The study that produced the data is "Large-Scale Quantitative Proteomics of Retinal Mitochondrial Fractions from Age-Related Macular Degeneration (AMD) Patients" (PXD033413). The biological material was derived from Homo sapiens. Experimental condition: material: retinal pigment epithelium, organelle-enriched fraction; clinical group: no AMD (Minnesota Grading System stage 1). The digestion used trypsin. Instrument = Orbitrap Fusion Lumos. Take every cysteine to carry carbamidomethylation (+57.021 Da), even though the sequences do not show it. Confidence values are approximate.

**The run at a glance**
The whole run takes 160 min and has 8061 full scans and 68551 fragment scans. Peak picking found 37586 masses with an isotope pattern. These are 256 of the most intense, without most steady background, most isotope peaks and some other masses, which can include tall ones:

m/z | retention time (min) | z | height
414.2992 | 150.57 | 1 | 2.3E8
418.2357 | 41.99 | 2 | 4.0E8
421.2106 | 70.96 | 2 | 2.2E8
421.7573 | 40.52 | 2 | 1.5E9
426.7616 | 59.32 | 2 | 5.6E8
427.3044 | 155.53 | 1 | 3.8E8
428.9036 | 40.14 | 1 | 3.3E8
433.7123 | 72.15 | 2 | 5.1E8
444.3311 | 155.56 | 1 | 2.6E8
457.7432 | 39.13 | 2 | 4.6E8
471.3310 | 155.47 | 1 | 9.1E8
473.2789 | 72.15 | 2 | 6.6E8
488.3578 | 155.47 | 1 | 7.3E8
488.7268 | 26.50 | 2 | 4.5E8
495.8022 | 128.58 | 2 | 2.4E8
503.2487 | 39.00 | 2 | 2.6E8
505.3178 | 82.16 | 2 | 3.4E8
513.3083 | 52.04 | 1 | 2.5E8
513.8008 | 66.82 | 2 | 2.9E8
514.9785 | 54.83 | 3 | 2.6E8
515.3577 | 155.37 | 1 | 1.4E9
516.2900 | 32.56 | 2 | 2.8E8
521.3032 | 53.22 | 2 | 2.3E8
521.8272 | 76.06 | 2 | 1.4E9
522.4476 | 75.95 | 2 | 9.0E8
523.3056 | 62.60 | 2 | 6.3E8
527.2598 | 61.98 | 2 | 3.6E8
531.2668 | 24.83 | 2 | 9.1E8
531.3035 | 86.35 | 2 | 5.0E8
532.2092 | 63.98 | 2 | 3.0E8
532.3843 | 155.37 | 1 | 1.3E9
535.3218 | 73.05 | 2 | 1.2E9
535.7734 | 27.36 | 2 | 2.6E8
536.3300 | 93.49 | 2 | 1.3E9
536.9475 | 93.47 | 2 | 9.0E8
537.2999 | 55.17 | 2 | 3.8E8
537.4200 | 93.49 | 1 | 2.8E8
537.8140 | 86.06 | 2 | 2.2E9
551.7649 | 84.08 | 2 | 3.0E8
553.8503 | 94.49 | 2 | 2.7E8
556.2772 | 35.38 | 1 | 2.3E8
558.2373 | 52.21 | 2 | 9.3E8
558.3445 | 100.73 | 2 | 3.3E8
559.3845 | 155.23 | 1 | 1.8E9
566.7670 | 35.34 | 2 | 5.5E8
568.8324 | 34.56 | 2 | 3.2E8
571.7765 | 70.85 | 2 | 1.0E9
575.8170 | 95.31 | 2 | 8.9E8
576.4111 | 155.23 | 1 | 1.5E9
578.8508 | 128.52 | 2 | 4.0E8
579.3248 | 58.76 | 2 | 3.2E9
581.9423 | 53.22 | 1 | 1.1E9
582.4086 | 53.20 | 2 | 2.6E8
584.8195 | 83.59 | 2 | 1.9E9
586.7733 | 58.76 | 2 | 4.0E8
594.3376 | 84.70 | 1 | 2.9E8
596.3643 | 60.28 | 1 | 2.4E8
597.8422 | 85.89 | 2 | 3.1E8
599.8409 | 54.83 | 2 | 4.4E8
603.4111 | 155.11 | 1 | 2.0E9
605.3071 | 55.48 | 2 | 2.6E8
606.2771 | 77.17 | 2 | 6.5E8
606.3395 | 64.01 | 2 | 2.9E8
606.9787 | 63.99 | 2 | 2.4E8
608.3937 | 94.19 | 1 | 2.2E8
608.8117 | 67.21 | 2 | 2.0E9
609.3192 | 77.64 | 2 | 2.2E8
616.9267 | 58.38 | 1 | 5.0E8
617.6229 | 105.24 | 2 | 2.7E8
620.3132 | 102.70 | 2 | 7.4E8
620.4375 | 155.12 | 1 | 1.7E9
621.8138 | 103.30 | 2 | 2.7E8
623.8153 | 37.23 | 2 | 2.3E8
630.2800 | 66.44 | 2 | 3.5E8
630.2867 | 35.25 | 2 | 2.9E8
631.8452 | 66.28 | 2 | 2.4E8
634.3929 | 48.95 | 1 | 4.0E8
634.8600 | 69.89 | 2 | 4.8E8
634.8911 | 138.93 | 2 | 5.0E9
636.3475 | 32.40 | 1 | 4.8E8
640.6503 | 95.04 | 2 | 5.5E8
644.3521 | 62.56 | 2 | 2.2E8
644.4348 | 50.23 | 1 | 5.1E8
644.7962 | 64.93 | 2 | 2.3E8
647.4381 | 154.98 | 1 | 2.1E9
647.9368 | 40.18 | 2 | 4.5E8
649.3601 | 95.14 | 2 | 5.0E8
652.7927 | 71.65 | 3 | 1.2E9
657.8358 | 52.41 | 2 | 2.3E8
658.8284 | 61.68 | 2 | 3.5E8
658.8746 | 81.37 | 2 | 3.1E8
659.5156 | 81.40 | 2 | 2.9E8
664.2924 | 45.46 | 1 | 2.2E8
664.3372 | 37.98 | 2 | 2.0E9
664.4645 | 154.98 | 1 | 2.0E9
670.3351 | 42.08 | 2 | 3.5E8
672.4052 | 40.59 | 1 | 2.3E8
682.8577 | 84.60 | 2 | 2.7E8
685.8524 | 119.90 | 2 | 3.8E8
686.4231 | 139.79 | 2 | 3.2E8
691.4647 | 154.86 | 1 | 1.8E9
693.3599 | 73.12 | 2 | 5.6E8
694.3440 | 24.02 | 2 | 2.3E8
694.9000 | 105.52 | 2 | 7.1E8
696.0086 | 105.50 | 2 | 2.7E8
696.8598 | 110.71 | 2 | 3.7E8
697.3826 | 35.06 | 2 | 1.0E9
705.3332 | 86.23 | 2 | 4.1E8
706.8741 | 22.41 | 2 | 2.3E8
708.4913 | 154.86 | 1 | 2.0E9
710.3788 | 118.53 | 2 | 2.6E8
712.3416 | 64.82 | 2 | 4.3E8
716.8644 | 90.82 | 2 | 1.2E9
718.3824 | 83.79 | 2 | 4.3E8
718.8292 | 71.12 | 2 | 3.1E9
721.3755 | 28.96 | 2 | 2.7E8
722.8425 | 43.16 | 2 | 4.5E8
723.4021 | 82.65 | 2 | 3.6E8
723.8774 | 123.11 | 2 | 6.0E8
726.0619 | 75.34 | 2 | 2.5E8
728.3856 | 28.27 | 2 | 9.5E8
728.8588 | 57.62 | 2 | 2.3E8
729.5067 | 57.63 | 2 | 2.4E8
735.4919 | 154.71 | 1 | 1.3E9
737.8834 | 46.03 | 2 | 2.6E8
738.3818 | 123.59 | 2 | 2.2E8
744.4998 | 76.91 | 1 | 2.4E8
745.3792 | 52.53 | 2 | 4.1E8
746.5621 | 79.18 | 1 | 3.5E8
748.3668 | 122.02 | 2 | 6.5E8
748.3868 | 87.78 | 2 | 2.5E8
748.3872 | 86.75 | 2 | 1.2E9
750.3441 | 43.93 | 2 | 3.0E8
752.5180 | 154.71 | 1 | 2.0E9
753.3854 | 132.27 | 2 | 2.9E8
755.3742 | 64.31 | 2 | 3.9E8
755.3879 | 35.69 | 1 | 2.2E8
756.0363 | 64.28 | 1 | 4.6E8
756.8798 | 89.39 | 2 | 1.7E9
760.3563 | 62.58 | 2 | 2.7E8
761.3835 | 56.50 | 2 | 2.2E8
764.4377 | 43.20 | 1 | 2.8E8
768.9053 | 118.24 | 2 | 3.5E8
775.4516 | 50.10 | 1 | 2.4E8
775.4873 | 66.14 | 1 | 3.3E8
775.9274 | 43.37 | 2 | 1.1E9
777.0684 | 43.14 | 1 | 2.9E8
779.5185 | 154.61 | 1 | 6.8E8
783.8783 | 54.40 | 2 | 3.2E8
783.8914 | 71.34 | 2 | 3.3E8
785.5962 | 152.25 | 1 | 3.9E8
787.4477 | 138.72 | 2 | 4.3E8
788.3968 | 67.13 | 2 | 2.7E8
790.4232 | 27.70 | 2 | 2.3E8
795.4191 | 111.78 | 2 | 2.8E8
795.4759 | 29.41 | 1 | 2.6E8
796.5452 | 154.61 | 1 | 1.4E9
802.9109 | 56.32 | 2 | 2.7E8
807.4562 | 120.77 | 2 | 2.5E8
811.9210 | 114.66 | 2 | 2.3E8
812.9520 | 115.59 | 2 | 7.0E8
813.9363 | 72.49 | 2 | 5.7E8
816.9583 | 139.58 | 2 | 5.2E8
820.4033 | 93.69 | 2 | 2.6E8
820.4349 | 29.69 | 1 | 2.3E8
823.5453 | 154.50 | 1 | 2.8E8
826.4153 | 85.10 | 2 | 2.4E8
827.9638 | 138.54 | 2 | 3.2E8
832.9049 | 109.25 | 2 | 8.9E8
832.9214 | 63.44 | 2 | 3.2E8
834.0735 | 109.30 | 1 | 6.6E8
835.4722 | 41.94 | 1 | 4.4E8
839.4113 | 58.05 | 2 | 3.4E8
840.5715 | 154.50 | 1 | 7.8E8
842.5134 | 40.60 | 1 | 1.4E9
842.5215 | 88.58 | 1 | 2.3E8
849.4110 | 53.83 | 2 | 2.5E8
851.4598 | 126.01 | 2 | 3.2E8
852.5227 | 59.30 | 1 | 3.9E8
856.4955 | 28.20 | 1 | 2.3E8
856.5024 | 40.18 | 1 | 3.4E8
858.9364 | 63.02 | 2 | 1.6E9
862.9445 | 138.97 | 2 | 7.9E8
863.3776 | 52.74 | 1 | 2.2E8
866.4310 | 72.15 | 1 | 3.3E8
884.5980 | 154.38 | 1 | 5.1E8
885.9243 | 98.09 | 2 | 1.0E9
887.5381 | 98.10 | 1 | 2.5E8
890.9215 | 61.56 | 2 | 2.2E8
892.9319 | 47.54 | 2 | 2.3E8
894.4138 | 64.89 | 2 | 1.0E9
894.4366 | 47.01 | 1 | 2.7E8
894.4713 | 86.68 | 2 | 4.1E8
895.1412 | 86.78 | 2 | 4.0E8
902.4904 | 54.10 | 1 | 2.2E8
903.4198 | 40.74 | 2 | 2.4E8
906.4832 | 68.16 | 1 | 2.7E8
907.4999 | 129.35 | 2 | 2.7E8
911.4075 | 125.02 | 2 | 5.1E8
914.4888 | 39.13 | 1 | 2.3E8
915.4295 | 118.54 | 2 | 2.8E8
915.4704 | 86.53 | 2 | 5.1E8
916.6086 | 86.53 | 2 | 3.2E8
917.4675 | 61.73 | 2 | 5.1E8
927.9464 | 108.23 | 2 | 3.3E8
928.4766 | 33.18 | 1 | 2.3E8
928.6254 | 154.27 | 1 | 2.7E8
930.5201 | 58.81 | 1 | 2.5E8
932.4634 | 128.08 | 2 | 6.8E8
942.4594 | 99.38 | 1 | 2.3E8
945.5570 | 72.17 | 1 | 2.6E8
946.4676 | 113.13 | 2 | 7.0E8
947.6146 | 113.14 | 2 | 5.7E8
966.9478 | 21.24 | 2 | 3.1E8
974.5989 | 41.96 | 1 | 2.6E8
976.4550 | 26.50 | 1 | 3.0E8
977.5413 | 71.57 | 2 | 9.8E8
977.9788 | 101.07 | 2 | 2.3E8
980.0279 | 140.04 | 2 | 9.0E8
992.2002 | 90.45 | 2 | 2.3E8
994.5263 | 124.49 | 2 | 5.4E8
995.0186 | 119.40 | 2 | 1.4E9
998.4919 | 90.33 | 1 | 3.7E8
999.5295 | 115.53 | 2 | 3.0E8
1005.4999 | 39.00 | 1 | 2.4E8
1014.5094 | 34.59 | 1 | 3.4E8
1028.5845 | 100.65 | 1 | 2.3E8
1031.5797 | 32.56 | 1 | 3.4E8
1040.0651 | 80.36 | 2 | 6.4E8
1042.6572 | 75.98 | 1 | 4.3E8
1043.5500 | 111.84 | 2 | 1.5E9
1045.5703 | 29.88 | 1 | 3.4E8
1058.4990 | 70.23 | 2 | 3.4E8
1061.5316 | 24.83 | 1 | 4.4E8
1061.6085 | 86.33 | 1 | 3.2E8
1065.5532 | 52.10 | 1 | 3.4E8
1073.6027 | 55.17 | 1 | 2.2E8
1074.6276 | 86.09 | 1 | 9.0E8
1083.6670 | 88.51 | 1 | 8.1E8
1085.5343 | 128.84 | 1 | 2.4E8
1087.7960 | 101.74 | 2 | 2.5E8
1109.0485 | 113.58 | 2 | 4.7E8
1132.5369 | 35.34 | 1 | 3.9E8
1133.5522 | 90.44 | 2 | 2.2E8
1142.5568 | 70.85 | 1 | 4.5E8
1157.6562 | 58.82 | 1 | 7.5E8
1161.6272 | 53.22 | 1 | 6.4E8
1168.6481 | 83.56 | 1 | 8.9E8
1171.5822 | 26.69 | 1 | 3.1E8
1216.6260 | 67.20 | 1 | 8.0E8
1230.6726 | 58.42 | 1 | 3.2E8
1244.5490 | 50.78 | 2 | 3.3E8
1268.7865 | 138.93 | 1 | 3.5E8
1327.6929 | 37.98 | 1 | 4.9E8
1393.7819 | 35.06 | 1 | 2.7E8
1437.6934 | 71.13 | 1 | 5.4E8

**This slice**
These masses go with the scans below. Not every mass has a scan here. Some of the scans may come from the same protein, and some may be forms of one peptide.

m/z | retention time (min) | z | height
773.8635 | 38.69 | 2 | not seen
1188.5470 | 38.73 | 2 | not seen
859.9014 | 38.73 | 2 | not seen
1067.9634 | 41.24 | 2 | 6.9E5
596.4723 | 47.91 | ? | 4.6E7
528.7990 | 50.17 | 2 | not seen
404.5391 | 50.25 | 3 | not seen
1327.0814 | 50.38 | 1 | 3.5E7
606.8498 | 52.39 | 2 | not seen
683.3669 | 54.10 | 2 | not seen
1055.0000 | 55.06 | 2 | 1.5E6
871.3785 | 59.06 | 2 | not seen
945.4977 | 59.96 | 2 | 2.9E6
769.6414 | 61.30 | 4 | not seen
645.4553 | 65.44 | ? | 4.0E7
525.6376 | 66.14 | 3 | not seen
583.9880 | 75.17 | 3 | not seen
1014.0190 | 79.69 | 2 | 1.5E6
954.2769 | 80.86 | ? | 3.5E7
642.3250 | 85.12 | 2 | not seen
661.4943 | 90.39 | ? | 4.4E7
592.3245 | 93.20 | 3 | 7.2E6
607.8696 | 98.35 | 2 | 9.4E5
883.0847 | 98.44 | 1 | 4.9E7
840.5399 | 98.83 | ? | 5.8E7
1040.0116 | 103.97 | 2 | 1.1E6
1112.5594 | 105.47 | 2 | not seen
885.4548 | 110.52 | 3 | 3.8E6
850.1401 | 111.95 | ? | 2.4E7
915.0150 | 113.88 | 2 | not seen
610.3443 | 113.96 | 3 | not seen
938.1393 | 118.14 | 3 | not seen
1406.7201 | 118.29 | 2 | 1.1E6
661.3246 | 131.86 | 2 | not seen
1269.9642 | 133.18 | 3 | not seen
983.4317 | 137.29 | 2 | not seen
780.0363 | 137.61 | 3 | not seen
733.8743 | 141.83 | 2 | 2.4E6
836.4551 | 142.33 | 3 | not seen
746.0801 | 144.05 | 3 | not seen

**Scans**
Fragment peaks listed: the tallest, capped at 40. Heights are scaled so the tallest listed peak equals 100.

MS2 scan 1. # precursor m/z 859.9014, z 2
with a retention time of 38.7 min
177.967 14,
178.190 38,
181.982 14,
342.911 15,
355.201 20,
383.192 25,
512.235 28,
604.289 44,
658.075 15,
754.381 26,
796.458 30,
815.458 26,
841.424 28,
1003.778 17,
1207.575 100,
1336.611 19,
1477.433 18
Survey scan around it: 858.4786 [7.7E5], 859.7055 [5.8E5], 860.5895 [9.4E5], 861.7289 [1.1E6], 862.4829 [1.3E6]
Labelled peaks:
754.38: y8
841.42: y9
1207.58: y13
604.29: y13++
1336.61: y14
383.19: b4
512.24: b5
355.20: a4
Plausible peptides:
  DPGLEPGPDSPGGSSPPR (confidence 60%)
  anything else (confidence 40%)
Source protein: Piezo-type mechanosensitive ion channel component 1 (PIEZO1, Q92508), if the peptide is right

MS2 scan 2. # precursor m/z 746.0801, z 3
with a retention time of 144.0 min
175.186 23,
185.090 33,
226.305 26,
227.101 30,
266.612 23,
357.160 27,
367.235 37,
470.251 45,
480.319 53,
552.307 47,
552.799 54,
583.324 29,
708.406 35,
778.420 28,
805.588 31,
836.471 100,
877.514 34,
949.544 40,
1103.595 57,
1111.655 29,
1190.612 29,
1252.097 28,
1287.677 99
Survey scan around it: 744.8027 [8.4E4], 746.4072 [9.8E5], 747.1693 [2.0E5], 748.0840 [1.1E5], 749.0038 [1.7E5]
Labelled peaks:
778.42: y6
877.51: y7
1103.60: y9
552.31: y9++
1190.61: y10
1287.68: y11
480.32: b5
708.41: b7
836.47: b8
949.54: b9
185.09: PS internal
227.10: PE internal
357.16: PMQ internal
367.24: PGIV internal
Plausible peptides:
  IPGIVPMQIPSPEVFEELIK (confidence 90%)
Source protein: Retinol-binding protein 3 (RBP3, P10745)

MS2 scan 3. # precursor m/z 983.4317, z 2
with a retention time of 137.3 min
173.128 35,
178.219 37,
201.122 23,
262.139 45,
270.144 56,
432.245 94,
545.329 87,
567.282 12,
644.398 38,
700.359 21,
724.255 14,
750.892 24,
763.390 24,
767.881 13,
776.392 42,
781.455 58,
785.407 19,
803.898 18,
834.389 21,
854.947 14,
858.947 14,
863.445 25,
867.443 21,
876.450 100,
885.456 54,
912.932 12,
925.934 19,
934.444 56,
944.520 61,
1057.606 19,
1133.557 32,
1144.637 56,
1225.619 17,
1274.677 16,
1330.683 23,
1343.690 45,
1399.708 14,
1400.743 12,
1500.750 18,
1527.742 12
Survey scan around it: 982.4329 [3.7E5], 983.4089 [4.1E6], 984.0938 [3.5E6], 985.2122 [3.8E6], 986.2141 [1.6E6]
Labelled peaks: none made
Plausible peptides: none found

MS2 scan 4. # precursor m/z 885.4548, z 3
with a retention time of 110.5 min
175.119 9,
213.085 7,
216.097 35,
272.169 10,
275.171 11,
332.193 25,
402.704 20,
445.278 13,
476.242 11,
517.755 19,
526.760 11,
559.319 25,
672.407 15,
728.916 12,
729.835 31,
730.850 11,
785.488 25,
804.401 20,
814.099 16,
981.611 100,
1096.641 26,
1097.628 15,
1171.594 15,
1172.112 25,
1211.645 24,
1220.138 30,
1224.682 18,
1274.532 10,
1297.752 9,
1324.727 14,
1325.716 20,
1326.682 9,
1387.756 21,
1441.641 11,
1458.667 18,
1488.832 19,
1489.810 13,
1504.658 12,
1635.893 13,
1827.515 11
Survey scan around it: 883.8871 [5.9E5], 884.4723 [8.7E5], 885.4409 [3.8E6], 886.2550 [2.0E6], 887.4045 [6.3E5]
Labelled peaks:
175.12: y1
272.17: y2
559.32: y5
672.41: y6
785.49: y7
981.61: y9
1096.64: y10
1224.68: y11
1387.76: y12
1488.83: y13
1635.89: y14
1171.59: y21++
1220.14: y22++
216.10: b2
1211.65: y22-NH3++
213.09: DP internal
Plausible peptides:
  SQPPGISSQHFTYQDPVLLSLSPR (confidence 99%)
Source protein: Plexin-B3 (PLXNB3, Q9ULL4)
Looks chimeric with: ALESPERPFLAILGGAK, 2+, precursor 885.00. Ions: y3 275.17, y4 332.19, y5 445.28, b12 1324.73

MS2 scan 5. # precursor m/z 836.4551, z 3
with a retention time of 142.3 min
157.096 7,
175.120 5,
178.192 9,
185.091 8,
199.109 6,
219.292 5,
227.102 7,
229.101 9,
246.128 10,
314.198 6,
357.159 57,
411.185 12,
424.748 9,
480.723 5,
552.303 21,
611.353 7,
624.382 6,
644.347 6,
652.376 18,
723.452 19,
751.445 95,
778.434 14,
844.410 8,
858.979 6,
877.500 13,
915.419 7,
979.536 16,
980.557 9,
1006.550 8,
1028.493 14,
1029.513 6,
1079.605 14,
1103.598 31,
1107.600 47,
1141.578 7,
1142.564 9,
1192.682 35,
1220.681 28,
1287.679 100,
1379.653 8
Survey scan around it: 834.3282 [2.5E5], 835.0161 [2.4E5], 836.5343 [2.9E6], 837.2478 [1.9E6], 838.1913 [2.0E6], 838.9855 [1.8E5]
Against scan 2, this peptide measures about 271.12 Da heavier. The peaks in common include that scan's y6, y7, y9, y9++ and y11. Moved by the same mass: that scan's b5 to 751.45 (b7 here), b7 to 979.54 (b9 here), b8 to 1107.60 (b10 here), b9 to 1220.68 (b11 here).
Labelled peaks:
778.43: y6
877.50: y7
1006.55: y8
1103.60: y9
552.30: y9++
1287.68: y11
644.35: y11++
652.38: b6
751.45: b7
424.75: b8++
979.54: b9
1107.60: b10
1220.68: b11
624.38: a6
723.45: a7
1079.61: a10
1192.68: a11
157.10: PS-CO internal
185.09: PS internal
199.11: PE-CO internal
227.10: PE internal
229.10: PM internal
357.16: PMQ internal
411.19: PSPE internal
Plausible peptides:
  DRIPGIVPMQIPSPEVFEELIK (confidence 90%)
Source protein: Retinol-binding protein 3 (RBP3, P10745)

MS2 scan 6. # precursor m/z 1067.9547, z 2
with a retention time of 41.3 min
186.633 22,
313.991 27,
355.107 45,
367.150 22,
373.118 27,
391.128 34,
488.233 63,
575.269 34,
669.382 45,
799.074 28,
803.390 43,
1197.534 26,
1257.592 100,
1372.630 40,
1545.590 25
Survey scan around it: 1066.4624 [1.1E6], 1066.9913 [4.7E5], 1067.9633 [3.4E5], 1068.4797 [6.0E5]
Labelled peaks:
488.23: y4
575.27: y5
803.39: y7
1257.59: y12
1372.63: y13
391.13: b3
373.12: b3-H2O
Plausible peptides:
  ETCVSGEDPTQGADLSPDEK (confidence 90%)
Source protein: A-kinase anchor protein 12 (AKAP12, Q02952)

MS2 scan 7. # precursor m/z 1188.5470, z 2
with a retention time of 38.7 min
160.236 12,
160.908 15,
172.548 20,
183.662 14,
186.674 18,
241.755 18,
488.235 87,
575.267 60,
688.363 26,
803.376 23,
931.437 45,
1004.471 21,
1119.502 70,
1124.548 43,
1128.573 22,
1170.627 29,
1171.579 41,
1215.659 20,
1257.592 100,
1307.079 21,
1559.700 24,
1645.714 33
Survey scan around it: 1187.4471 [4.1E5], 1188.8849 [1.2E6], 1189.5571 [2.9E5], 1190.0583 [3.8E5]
Compared with scan 6, this peptide measures about 241.18 Da heavier. Shared peaks include that scan's y4, y5, y7 and y12.
Labelled peaks:
488.24: y4
575.27: y5
803.38: y7
931.44: y9
1257.59: y12
1645.71: y16
1004.47: b9
1119.50: b10
Plausible peptides:
  LKETCVSGEDPTQGADLSPDEK (confidence 90%)
Source protein: A-kinase anchor protein 12 (AKAP12, Q02952)

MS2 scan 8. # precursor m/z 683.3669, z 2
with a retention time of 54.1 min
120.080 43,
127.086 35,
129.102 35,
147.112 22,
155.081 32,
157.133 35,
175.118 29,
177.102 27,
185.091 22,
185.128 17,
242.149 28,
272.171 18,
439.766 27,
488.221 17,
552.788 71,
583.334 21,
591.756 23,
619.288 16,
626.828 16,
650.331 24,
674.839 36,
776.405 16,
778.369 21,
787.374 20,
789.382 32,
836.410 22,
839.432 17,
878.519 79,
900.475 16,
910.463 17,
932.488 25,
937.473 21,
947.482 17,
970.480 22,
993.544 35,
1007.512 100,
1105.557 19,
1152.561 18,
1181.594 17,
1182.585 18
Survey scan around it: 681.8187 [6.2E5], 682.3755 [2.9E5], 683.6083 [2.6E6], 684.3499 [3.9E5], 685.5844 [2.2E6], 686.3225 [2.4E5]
Labelled peaks: none made
Plausible peptides: no peptide assigned

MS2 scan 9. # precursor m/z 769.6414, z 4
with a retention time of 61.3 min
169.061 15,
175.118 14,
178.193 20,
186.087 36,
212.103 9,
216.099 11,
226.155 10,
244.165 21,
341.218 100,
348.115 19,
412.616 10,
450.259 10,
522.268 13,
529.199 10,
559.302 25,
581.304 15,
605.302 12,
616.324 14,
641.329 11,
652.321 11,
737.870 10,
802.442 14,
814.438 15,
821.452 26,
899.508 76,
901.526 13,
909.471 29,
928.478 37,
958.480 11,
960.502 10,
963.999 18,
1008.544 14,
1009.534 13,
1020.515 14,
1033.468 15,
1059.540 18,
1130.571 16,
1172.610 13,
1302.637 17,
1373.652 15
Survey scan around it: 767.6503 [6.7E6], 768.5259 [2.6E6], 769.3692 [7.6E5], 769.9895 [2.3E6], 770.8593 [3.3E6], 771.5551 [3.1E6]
Labelled peaks:
244.17: y2
341.22: y3
899.51: y8
450.26: y8++
1059.54: y9
1130.57: y10
1302.64: y12
1373.65: y13
958.48: y19++
186.09: b2
821.45: b8
616.32: b12++
226.16: y2-H2O
169.06: b2-NH3
212.10: PN internal
559.30: PPQHV internal
605.30: PPAPNQ internal
Plausible peptides:
  GQLEKPPAPNQAMVVAAAGDACPPQHVPPK (confidence 90%)
Source protein: TBC1 domain family member 10A (TBC1D10A, Q9BXI6)

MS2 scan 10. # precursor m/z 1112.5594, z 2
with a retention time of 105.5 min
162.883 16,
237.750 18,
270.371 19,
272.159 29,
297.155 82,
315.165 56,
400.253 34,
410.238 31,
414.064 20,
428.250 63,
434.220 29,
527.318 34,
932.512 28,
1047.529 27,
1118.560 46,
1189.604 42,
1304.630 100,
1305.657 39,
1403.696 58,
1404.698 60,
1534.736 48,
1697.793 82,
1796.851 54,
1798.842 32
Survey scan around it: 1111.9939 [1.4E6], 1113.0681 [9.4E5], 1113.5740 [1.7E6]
Labelled peaks:
434.22: y4
1047.53: y9
1118.56: y10
1189.60: y11
1304.63: y12
1403.70: y13
1534.74: y14
1697.79: y15
315.17: b4
428.25: b5
527.32: b6
297.16: b4-H2O
410.24: b5-H2O
400.25: a5
272.16: SAI internal
1404.70: y13 iso1
Plausible peptides:
  GVSAIVYMVDAADQEKIEASK (confidence 99%)
Source protein: ADP-ribosylation factor-like protein 8A (ARL8A, Q96BM9)

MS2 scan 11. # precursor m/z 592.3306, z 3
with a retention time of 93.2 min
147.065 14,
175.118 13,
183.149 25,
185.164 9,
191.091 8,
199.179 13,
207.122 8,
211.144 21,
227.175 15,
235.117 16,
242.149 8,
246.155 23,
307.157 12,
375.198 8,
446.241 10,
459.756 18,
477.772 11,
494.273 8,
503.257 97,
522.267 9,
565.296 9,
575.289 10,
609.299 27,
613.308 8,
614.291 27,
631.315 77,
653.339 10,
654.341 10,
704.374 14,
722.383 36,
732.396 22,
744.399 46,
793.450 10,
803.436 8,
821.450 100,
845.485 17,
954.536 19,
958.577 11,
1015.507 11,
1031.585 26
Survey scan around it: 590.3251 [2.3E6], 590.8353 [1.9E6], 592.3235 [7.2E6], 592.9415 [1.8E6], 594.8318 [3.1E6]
Labelled peaks:
175.12: y1
246.16: y2
375.20: y3
503.26: y5
631.32: y6
744.40: y7
954.54: y9
477.77: y9++
522.27: b5
609.30: b6
722.38: b7
821.45: b8
459.76: b9++
1031.59: b10
613.31: y6-H2O
614.29: y6-NH3
307.16: y6-H2O++
704.37: b7-H2O
803.44: b8-H2O
185.16: a2
494.27: a5
183.15: PL-CO internal
199.18: LL-CO internal
211.14: PL internal
227.18: LL internal
242.15: LQ internal
Plausible peptides:
  VIDGHSLVPLLQGAEAR (confidence 99%)
Source protein: Arylsulfatase D (ARSD, P51689)

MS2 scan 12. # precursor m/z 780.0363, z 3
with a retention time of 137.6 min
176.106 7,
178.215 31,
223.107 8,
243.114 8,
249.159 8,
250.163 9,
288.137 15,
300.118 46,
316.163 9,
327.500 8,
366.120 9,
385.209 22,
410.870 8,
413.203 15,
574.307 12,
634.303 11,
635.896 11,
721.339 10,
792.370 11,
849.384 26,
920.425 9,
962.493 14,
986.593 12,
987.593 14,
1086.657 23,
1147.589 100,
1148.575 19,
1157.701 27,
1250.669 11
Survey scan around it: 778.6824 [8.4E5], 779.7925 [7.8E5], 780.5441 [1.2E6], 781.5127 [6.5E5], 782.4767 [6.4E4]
Labelled peaks:
634.30: y5
721.34: y6
792.37: y7
849.38: y8
920.43: b9
Plausible peptides:
  GTQAALCAFPMVELGASMEQAR (confidence 60%)
  anything else (confidence 40%)
Source protein: Plexin-B3 (PLXNB3, Q9ULL4), if the peptide is right

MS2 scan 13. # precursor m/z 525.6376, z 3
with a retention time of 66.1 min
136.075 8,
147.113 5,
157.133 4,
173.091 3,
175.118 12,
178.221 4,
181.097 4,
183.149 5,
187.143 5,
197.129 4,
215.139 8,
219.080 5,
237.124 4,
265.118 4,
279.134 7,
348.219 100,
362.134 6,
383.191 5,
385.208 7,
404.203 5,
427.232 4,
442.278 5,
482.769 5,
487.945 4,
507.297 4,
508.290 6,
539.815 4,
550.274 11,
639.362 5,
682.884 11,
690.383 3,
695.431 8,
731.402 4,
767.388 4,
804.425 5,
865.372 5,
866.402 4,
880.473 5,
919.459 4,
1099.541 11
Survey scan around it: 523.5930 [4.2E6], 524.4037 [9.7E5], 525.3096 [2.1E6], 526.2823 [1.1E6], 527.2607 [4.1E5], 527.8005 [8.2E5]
Labelled peaks:
175.12: y1
442.28: y4
695.43: y6
348.22: y6++
482.77: y9++
639.36: y12++
682.88: y13++
731.40: y14++
487.95: y14+++
385.21: b4
880.47: b9
183.15: a2
383.19: LGPD internal
Plausible peptides:
  LPSSLLGPDPRPGLR (confidence 99%)
Source protein: LEM domain-containing protein 2 (LEMD2, Q8NC56)

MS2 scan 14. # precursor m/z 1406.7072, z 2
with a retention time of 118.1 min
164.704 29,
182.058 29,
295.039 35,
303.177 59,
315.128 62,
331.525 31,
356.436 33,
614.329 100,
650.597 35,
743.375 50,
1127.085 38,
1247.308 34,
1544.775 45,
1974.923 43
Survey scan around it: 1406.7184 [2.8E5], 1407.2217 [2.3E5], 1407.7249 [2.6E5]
Labelled peaks:
303.18: y2
614.33: y5
743.38: y6
1544.78: y14
315.13: b3
Plausible peptides:
  DQAVFPQNGLVVSSVDVQSVEPVDQR (confidence 60%)
  anything else (confidence 40%)
Source protein: Major vault protein (MVP, Q14764), if the peptide is right

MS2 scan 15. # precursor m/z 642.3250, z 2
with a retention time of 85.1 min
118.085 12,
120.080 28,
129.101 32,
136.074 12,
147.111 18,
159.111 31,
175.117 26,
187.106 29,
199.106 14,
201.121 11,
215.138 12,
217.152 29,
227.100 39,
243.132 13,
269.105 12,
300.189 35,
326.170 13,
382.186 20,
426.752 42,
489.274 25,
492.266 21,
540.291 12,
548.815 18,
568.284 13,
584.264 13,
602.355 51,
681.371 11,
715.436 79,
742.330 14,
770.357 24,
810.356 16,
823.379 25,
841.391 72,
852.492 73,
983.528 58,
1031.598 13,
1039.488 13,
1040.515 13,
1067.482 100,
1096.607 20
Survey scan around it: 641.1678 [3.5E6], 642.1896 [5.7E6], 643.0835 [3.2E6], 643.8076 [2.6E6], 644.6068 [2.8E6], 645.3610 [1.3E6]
Labelled peaks:
118.09: y1
217.15: y2
770.36: b7
841.39: b8
1067.48: b10
823.38: b8-H2O
129.10: a2
1039.49: a10
326.17: PEV internal
382.19: PHF internal
120.08: immonium F
Plausible peptides:
  VGTPHFMAPEVV (confidence 85%)
  anything else (confidence 15%)
Source protein: Peripheral plasma membrane protein CASK (CASK, O14936)

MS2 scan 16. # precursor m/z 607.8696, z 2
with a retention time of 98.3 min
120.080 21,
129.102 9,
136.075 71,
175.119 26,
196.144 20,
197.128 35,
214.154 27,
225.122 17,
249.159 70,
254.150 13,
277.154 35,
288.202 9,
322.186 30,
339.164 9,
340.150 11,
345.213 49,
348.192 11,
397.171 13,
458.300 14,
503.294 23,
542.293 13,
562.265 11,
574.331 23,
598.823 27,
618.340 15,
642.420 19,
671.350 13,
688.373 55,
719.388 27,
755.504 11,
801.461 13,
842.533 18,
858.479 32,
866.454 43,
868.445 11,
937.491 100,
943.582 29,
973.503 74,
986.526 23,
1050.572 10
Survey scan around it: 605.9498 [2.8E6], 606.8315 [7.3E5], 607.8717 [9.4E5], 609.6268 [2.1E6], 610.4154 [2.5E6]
Labelled peaks:
345.21: y3
458.30: y4
642.42: y6
755.50: y7
842.53: y8
943.58: y9
129.10: y1-H2O
254.15: b3-H2O
Plausible peptides:
  GTLTSLALLPTK (confidence 90%)
Source protein: WD repeat-containing protein 81 (WDR81, Q562E7)
Looks chimeric with: YLAFTCGLIR, 2+, precursor 607.32. Ions: y1 175.12, b2 277.15, y2 288.20, b3 348.19, y5 618.34, y6 719.39, y7 866.45, y8 937.49, y9 1050.57

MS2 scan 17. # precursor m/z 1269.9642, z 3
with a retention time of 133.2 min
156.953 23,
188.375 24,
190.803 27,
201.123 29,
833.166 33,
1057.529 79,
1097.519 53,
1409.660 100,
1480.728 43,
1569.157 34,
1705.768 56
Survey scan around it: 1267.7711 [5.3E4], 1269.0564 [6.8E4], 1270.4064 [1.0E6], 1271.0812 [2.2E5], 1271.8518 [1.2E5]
Labelled peaks:
1097.52: y10
1409.66: y14
1705.77: y18
1057.53: y22++
201.12: SI internal
Plausible peptides:
  ENSGSSSIGIPIAVPTPSPPTIGPAAPGSAPGSQYGTMTR (confidence 60%)
  anything else (confidence 40%)
Source protein: a variant or close relative of Abl interactor 1 (ABI1, Q8IZP0), if the peptide is right

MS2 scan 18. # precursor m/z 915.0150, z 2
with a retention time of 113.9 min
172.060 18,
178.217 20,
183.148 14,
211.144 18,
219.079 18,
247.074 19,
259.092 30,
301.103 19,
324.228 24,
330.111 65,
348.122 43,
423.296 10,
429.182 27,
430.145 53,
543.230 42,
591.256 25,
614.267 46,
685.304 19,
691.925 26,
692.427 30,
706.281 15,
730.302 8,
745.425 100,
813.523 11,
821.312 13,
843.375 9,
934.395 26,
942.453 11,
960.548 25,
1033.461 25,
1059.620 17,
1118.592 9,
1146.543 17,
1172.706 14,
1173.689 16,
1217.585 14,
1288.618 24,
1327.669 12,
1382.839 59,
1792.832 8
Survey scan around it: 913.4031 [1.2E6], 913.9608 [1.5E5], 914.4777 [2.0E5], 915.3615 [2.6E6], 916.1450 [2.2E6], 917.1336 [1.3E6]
Labelled peaks:
745.43: y7
960.55: y9
1059.62: y10
1172.71: y11
1382.84: y13
691.93: y13++
247.07: b2
348.12: b3
330.11: b3-H2O
429.18: b4-H2O
219.08: a2
183.15: PI-CO internal
211.14: PI internal
324.23: PIL internal
423.30: VPIL internal
692.43: y13++ iso1
Plausible peptides:
  DMTVPILVSKPPVFTGK (confidence 90%)
Source protein: Lipoamide acyltransferase component of branched-chain alpha-keto acid dehydrogenase complex, mitochondrial (DBT, P11182)

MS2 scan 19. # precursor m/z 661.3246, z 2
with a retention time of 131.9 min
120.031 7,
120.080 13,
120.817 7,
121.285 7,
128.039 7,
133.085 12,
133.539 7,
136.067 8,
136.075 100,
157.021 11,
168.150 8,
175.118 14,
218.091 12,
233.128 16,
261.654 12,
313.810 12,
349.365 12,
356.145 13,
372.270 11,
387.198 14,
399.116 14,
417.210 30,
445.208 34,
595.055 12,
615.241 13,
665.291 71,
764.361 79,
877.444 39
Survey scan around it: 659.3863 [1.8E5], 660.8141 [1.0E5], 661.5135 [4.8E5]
Labelled peaks:
175.12: y1
665.29: y5
764.36: y6
877.44: y7
445.21: b4
417.21: a4
136.08: immonium Y
Plausible peptides:
  (-17.03)-QGLYLVTEMER (confidence 90%)
Source protein: NBAS subunit of NRZ tethering complex (NBAS, A2RRP1)

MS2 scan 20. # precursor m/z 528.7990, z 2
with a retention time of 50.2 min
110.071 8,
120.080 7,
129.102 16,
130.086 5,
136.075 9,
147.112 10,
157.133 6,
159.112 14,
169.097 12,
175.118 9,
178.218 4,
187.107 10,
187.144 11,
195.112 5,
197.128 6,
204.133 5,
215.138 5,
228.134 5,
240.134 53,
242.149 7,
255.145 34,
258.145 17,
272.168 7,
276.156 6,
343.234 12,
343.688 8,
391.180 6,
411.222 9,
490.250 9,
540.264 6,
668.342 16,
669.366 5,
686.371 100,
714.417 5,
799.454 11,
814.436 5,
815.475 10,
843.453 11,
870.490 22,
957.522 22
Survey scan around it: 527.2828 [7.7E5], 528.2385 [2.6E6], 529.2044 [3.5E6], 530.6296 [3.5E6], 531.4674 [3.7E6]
Labelled peaks:
147.11: y1
276.16: y2
391.18: y3
490.25: y4
686.37: y6
343.69: y6++
799.45: y7
870.49: y8
957.52: y9
187.11: b2
258.15: b3
129.10: y1-H2O
130.09: y1-NH3
169.10: b2-H2O
240.13: b3-H2O
159.11: a2
197.13: PV internal
411.22: PVVD internal
540.26: PVVDE internal
Plausible peptides:
  VSALPVVDEK (confidence 99%)
Source protein: 5'-AMP-activated protein kinase subunit gamma-1 (PRKAG1, P54619)

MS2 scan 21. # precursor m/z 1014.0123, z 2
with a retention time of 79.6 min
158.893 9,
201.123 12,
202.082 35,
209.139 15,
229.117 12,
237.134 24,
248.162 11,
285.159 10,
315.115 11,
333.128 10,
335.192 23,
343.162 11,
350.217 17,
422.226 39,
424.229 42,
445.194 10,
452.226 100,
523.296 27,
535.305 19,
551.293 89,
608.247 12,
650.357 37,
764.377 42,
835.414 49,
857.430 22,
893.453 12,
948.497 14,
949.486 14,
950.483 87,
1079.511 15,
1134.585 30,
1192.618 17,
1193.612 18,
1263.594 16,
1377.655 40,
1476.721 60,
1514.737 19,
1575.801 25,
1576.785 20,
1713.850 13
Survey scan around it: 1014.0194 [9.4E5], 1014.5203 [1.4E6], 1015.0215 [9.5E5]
Labelled peaks:
248.16: y2
335.19: y3
422.23: y4
535.31: y5
764.38: y7
835.41: y8
948.50: y9
1134.59: y10
1377.66: y12
1476.72: y13
1575.80: y14
202.08: b2
452.23: b4
551.29: b5
650.36: b6
893.45: b8
1079.51: b9
1192.62: b10
424.23: a4
523.30: a5
201.12: IS internal
209.14: HV-CO internal
229.12: DI internal
237.13: HV internal
343.16: VNE internal
350.22: IHV internal
1193.61: b10 iso1
Plausible peptides:
  SNIHVVNEWIANDISSTK (confidence 99%)
Source protein: Nicotinamide/nicotinic acid mononucleotide adenylyltransferase 1 (NMNAT1, Q9HAN9)

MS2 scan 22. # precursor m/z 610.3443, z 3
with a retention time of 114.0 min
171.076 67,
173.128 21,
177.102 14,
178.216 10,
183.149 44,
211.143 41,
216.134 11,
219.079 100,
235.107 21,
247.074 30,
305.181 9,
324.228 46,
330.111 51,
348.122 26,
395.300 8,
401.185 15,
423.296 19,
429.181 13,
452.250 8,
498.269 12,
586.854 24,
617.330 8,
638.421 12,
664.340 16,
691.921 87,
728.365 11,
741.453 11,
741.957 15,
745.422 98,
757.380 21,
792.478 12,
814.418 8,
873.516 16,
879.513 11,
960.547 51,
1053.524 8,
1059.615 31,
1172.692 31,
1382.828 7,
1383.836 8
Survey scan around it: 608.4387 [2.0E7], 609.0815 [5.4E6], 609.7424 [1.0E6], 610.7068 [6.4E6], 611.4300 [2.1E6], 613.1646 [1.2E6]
Same neutral mass as scan 18, at another charge and at about the same time. The peaks in common include scan 18's b2, b3, y7, y9, y10, y11, y13 and y13++.
Labelled peaks:
305.18: y3
452.25: y4
745.42: y7
873.52: y8
960.55: y9
1059.62: y10
1172.69: y11
586.85: y11++
1382.83: y13
691.92: y13++
741.45: y14++
247.07: b2
348.12: b3
330.11: b3-H2O
429.18: b4-H2O
219.08: a2
183.15: PI-CO internal
211.14: PI internal
216.13: SK internal
324.23: PIL internal
423.30: VPIL internal
638.42: PILVSK internal
741.96: y14++ iso1
1383.84: y13 iso1
Plausible peptides:
  DMTVPILVSKPPVFTGK (confidence 99%)
Source protein: Lipoamide acyltransferase component of branched-chain alpha-keto acid dehydrogenase complex, mitochondrial (DBT, P11182)

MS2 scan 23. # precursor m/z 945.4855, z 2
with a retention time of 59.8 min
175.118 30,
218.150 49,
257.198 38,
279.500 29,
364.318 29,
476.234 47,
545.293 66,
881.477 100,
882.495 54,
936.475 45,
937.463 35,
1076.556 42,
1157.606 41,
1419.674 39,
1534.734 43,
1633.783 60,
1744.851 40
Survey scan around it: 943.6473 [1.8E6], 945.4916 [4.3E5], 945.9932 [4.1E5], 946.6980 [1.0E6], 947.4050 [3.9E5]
Labelled peaks:
218.15: y2
476.23: y4
1076.56: y10
1419.67: y13
1534.73: y14
1633.78: y15
257.20: b2
1744.85: y16-NH3
936.48: precursor-H2O++
Plausible peptides:
  KKVDDDLGTIESLEEAK (confidence 90%)
Source protein: Myosin-10 (MYH10, P35580)

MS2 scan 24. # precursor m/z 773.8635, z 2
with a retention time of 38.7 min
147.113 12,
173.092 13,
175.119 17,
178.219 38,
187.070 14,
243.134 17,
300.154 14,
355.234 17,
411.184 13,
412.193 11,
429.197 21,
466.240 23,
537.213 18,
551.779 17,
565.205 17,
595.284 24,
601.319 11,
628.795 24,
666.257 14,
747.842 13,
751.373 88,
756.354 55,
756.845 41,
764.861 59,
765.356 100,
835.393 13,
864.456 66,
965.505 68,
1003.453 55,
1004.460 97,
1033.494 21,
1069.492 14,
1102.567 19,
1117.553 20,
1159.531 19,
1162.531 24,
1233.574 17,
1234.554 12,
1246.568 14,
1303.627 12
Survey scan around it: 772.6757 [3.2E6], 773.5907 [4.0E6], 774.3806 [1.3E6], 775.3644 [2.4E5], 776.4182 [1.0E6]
Labelled peaks:
175.12: y1
466.24: y4
595.28: y5
751.37: y7
864.46: y8
965.51: y9
1102.57: y10
551.78: y10++
1303.63: y12
565.21: b5-NH3
764.86: precursor-H2O++
765.36: precursor-NH3++
Plausible peptides:
  QDSNHTIGVEFGSR (confidence 99%)
Source protein: Ras-related protein Rab-4B (RAB4B, P61018)

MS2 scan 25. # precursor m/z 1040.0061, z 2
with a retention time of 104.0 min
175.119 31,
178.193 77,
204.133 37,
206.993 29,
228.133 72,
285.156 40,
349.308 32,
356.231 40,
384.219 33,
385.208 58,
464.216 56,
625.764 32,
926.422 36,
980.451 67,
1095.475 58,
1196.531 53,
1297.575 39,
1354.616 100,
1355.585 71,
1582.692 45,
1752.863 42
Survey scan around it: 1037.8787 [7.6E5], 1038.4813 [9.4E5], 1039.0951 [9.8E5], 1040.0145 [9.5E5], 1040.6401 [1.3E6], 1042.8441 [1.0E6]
Labelled peaks:
204.13: y2
464.22: y4
980.45: y9
1095.48: y10
1196.53: y11
1297.58: y12
1582.69: y15
228.13: b3
384.22: b5
385.21: VGID internal
Plausible peptides:
  GAVVGIDLGTTN(+0.98)SCVAVMEGK (confidence 98%)
Source protein: Stress-70 protein, mitochondrial (HSPA9, P38646)

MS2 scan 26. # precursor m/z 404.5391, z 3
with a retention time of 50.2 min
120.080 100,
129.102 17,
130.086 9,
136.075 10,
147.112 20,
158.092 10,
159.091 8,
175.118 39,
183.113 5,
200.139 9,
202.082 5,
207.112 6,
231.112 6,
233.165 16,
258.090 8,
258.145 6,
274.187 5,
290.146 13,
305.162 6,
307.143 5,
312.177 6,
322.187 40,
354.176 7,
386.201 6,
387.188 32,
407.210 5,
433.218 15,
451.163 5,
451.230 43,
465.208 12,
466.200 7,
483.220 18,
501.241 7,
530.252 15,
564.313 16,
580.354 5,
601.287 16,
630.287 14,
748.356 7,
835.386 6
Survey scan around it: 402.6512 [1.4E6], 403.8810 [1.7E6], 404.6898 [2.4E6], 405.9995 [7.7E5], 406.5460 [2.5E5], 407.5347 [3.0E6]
Labelled peaks:
175.12: y1
322.19: y2
451.23: y3
564.31: y4
158.09: y1-NH3
305.16: y2-NH3
433.22: y3-H2O
354.18: b3-H2O
483.22: b4-H2O
630.29: b5-H2O
258.15: KE internal
120.08: immonium F
Plausible peptides:
  ENKEFLEFR (confidence 99%)
Source protein: Protein NipSnap homolog 2 (NIPSNAP2, O75323)

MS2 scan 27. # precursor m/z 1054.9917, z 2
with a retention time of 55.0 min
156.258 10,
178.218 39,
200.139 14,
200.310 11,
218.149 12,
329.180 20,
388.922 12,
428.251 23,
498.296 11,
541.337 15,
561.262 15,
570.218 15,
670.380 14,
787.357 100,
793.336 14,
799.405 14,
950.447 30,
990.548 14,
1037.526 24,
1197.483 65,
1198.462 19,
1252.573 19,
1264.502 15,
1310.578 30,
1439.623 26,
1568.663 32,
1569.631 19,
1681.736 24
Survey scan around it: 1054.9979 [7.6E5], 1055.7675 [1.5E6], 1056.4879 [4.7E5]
Labelled peaks:
218.15: y2
561.26: y5
787.36: y7
1197.48: y10
1310.58: y11
1439.62: y12
1568.66: y13
1681.74: y14
200.14: b2
329.18: b3
428.25: b4
541.34: b5
670.38: b6
799.41: b7
570.22: PENND internal
Plausible peptides:
  AKEVLEEISCYPENNDAK (confidence 99%)
Source protein: Peripheral plasma membrane protein CASK (CASK, O14936)

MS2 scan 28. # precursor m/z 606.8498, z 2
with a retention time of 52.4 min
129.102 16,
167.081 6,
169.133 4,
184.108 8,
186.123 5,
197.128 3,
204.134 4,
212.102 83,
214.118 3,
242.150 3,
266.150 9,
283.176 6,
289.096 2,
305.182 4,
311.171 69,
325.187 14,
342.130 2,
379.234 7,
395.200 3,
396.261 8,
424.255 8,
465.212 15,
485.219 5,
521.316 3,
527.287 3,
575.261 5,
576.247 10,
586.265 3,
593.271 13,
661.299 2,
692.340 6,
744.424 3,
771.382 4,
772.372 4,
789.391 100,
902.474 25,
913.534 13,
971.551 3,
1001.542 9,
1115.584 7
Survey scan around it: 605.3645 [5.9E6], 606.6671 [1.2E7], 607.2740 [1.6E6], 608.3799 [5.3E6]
Labelled peaks:
744.42: y7
971.55: y9
242.15: b2
129.10: y1-H2O
Plausible peptides:
  LQQVAALVENK (confidence 60%)
  anything else (confidence 40%)
Source protein: Plexin-B3 (PLXNB3, Q9ULL4), if the peptide is right

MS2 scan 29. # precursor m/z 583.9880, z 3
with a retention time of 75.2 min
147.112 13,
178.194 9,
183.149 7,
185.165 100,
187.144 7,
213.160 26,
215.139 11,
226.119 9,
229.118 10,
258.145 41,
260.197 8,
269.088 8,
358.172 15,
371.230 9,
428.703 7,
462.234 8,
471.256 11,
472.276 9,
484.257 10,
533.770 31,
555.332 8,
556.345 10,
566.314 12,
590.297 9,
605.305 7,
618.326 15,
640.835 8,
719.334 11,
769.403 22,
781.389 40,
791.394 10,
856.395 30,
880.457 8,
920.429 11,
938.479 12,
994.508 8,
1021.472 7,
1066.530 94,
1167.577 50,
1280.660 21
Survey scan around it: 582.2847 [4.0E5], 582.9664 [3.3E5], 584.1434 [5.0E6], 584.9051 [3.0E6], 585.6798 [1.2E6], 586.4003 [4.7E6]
Labelled peaks:
147.11: y1
462.23: y3
590.30: y4
719.33: y5
856.40: y6
428.70: y6++
1066.53: y8
533.77: y8++
1167.58: y9
1280.66: y10
640.84: y10++
484.26: y12+++
769.40: y13++
213.16: b2
258.15: y2-H2O
185.17: a2
187.14: IT-CO internal
215.14: IT internal
371.23: SGII internal
605.31: PIHEQ internal
Plausible peptides:
  IVSGIITPIHEQWEK (confidence 99%)
Source protein: Proteasome inhibitor PI31 subunit (PSMF1, Q92530)

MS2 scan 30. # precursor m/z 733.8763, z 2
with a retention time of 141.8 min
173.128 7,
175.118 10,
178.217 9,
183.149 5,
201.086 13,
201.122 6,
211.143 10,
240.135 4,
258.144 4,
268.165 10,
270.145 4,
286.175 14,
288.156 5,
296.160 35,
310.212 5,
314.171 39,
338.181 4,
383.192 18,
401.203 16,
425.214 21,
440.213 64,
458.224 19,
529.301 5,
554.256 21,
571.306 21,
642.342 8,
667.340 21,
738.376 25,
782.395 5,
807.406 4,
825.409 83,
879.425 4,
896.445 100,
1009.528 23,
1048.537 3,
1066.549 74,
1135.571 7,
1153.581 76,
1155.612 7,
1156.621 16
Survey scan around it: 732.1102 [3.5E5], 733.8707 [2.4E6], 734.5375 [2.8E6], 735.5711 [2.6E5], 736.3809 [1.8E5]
Labelled peaks:
175.12: y1
338.18: y2
425.21: y3
554.26: y4
667.34: y5
738.38: y6
825.41: y7
896.45: y8
1009.53: y9
1066.55: y10
1153.58: y11
201.09: b2
314.17: b3
401.20: b4
458.22: b5
571.31: b6
642.34: b7
879.43: y8-NH3
1048.54: y10-H2O
1135.57: y11-H2O
296.16: b3-H2O
383.19: b4-H2O
440.21: b5-H2O
782.40: b9-H2O
286.18: a3
173.13: SL-CO internal
201.12: SL internal
240.14: LSG-H2O internal
258.14: LSG internal
270.15: SLS-H2O internal
288.16: SLS internal
Plausible peptides:
  (+42.01)-ASLSGLASALESYR (confidence 99%)
Source protein: Peroxisomal membrane protein 11C (PEX11G, Q96HA9)

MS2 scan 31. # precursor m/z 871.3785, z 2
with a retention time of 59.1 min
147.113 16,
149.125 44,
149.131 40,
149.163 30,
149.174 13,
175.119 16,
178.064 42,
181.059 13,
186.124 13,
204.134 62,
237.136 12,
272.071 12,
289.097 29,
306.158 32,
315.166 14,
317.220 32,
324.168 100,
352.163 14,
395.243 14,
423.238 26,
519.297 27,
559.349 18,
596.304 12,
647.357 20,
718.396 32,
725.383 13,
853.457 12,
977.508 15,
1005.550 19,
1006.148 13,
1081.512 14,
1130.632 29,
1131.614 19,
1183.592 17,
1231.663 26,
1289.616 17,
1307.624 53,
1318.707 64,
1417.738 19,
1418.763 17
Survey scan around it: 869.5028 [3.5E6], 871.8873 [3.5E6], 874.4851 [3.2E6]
Labelled peaks: none made
Plausible peptides: no confident match

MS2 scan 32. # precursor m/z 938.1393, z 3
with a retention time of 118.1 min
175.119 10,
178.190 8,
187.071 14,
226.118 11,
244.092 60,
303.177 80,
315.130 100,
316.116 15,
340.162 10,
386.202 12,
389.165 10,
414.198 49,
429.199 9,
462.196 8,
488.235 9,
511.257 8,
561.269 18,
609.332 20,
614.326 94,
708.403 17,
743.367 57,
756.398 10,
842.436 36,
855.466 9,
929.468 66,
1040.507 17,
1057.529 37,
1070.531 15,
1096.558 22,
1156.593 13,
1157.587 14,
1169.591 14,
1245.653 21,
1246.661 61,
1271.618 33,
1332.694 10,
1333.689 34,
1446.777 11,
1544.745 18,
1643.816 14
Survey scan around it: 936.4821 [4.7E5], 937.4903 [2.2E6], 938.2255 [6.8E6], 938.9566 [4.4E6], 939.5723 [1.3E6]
Labelled peaks:
175.12: y1
303.18: y2
614.33: y5
743.37: y6
842.44: y7
929.47: y8
1057.53: y9
1156.59: y10
1271.62: y11
1544.75: y14
1643.82: y15
244.09: b2
315.13: b3
414.20: b4
561.27: b5
1070.53: b10
1169.59: b11
1040.51: y9-NH3
386.20: a4
226.12: PQ internal
340.16: PQN internal
389.17: SSVD internal
609.33: PQNGLV internal
1157.59: y10 iso1
Plausible peptides:
  DQAVFPQNGLVVSSVDVQSVEPVDQR (confidence 99%)
Source protein: Major vault protein (MVP, Q14764)
Looks chimeric with: GEELLSPLNLEQAAYAR, 2+, precursor 937.48. Ions: b2 187.07, b3 316.12, b4 429.20, y11 1245.65, y12 1332.69

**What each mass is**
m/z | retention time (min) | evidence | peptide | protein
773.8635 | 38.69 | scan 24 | QDSNHTIGVEFGSR | RAB4B
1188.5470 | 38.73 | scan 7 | LKETCVSGEDPTQGADLSPDEK | AKAP12
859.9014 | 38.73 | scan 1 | DPGLEPGPDSPGGSSPPR (uncertain) | PIEZO1, if the peptide is right
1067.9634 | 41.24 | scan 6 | ETCVSGEDPTQGADLSPDEK | AKAP12
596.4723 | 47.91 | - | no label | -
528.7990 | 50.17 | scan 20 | VSALPVVDEK | PRKAG1
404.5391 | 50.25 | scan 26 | ENKEFLEFR | NIPSNAP2
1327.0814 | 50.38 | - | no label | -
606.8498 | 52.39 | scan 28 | LQQVAALVENK (uncertain) | PLXNB3, if the peptide is right
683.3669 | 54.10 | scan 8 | no label | -
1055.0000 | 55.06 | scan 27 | AKEVLEEISCYPENNDAK | CASK
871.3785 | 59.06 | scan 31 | no label | -
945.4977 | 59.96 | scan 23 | KKVDDDLGTIESLEEAK | MYH10
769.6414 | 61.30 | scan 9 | GQLEKPPAPNQAMVVAAAGDACPPQHVPPK | TBC1D10A
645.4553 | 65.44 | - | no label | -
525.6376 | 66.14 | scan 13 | LPSSLLGPDPRPGLR | LEMD2
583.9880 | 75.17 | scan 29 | IVSGIITPIHEQWEK | PSMF1
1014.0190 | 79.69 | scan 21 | SNIHVVNEWIANDISSTK | NMNAT1
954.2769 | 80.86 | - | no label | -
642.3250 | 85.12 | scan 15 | VGTPHFMAPEVV | CASK
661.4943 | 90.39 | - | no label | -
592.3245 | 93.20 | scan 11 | VIDGHSLVPLLQGAEAR | ARSD
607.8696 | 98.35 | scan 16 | GTLTSLALLPTK | WDR81
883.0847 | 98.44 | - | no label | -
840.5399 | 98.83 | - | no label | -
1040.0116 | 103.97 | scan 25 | GAVVGIDLGTTN(+0.98)SCVAVMEGK | HSPA9
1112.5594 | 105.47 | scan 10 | GVSAIVYMVDAADQEKIEASK | ARL8A
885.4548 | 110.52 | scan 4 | SQPPGISSQHFTYQDPVLLSLSPR | PLXNB3
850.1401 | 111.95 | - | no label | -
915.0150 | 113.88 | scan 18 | DMTVPILVSKPPVFTGK | DBT
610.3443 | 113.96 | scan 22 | DMTVPILVSKPPVFTGK | DBT
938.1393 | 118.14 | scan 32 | DQAVFPQNGLVVSSVDVQSVEPVDQR | MVP
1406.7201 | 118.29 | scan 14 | DQAVFPQNGLVVSSVDVQSVEPVDQR (uncertain) | MVP, if the peptide is right
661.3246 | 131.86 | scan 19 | (-17.03)-QGLYLVTEMER | NBAS
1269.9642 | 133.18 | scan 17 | ENSGSSSIGIPIAVPTPSPPTIGPAAPGSAPGSQYGTMTR (uncertain) | a variant or close relative of ABI1, if the peptide is right
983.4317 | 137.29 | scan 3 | no label | -
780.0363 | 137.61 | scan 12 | GTQAALCAFPMVELGASMEQAR (uncertain) | PLXNB3, if the peptide is right
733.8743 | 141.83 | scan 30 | (+42.01)-ASLSGLASALESYR | PEX11G
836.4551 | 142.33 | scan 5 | DRIPGIVPMQIPSPEVFEELIK | RBP3
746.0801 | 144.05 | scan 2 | IPGIVPMQIPSPEVFEELIK | RBP3

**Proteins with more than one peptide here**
- Scans 2 and 5: 2 peptides of Retinol-binding protein 3 (RBP3, P10745). These scans cover residues 1009-1030 of its 1247 residues.
- Scans 6 and 7: 2 peptides of A-kinase anchor protein 12 (AKAP12, Q02952). These scans cover residues 466-487 of its 1782 residues.
- Scans 15 and 27: 2 peptides of Peripheral plasma membrane protein CASK (CASK, O14936). These scans cover residues 180-191 and 409-426 of its 926 residues.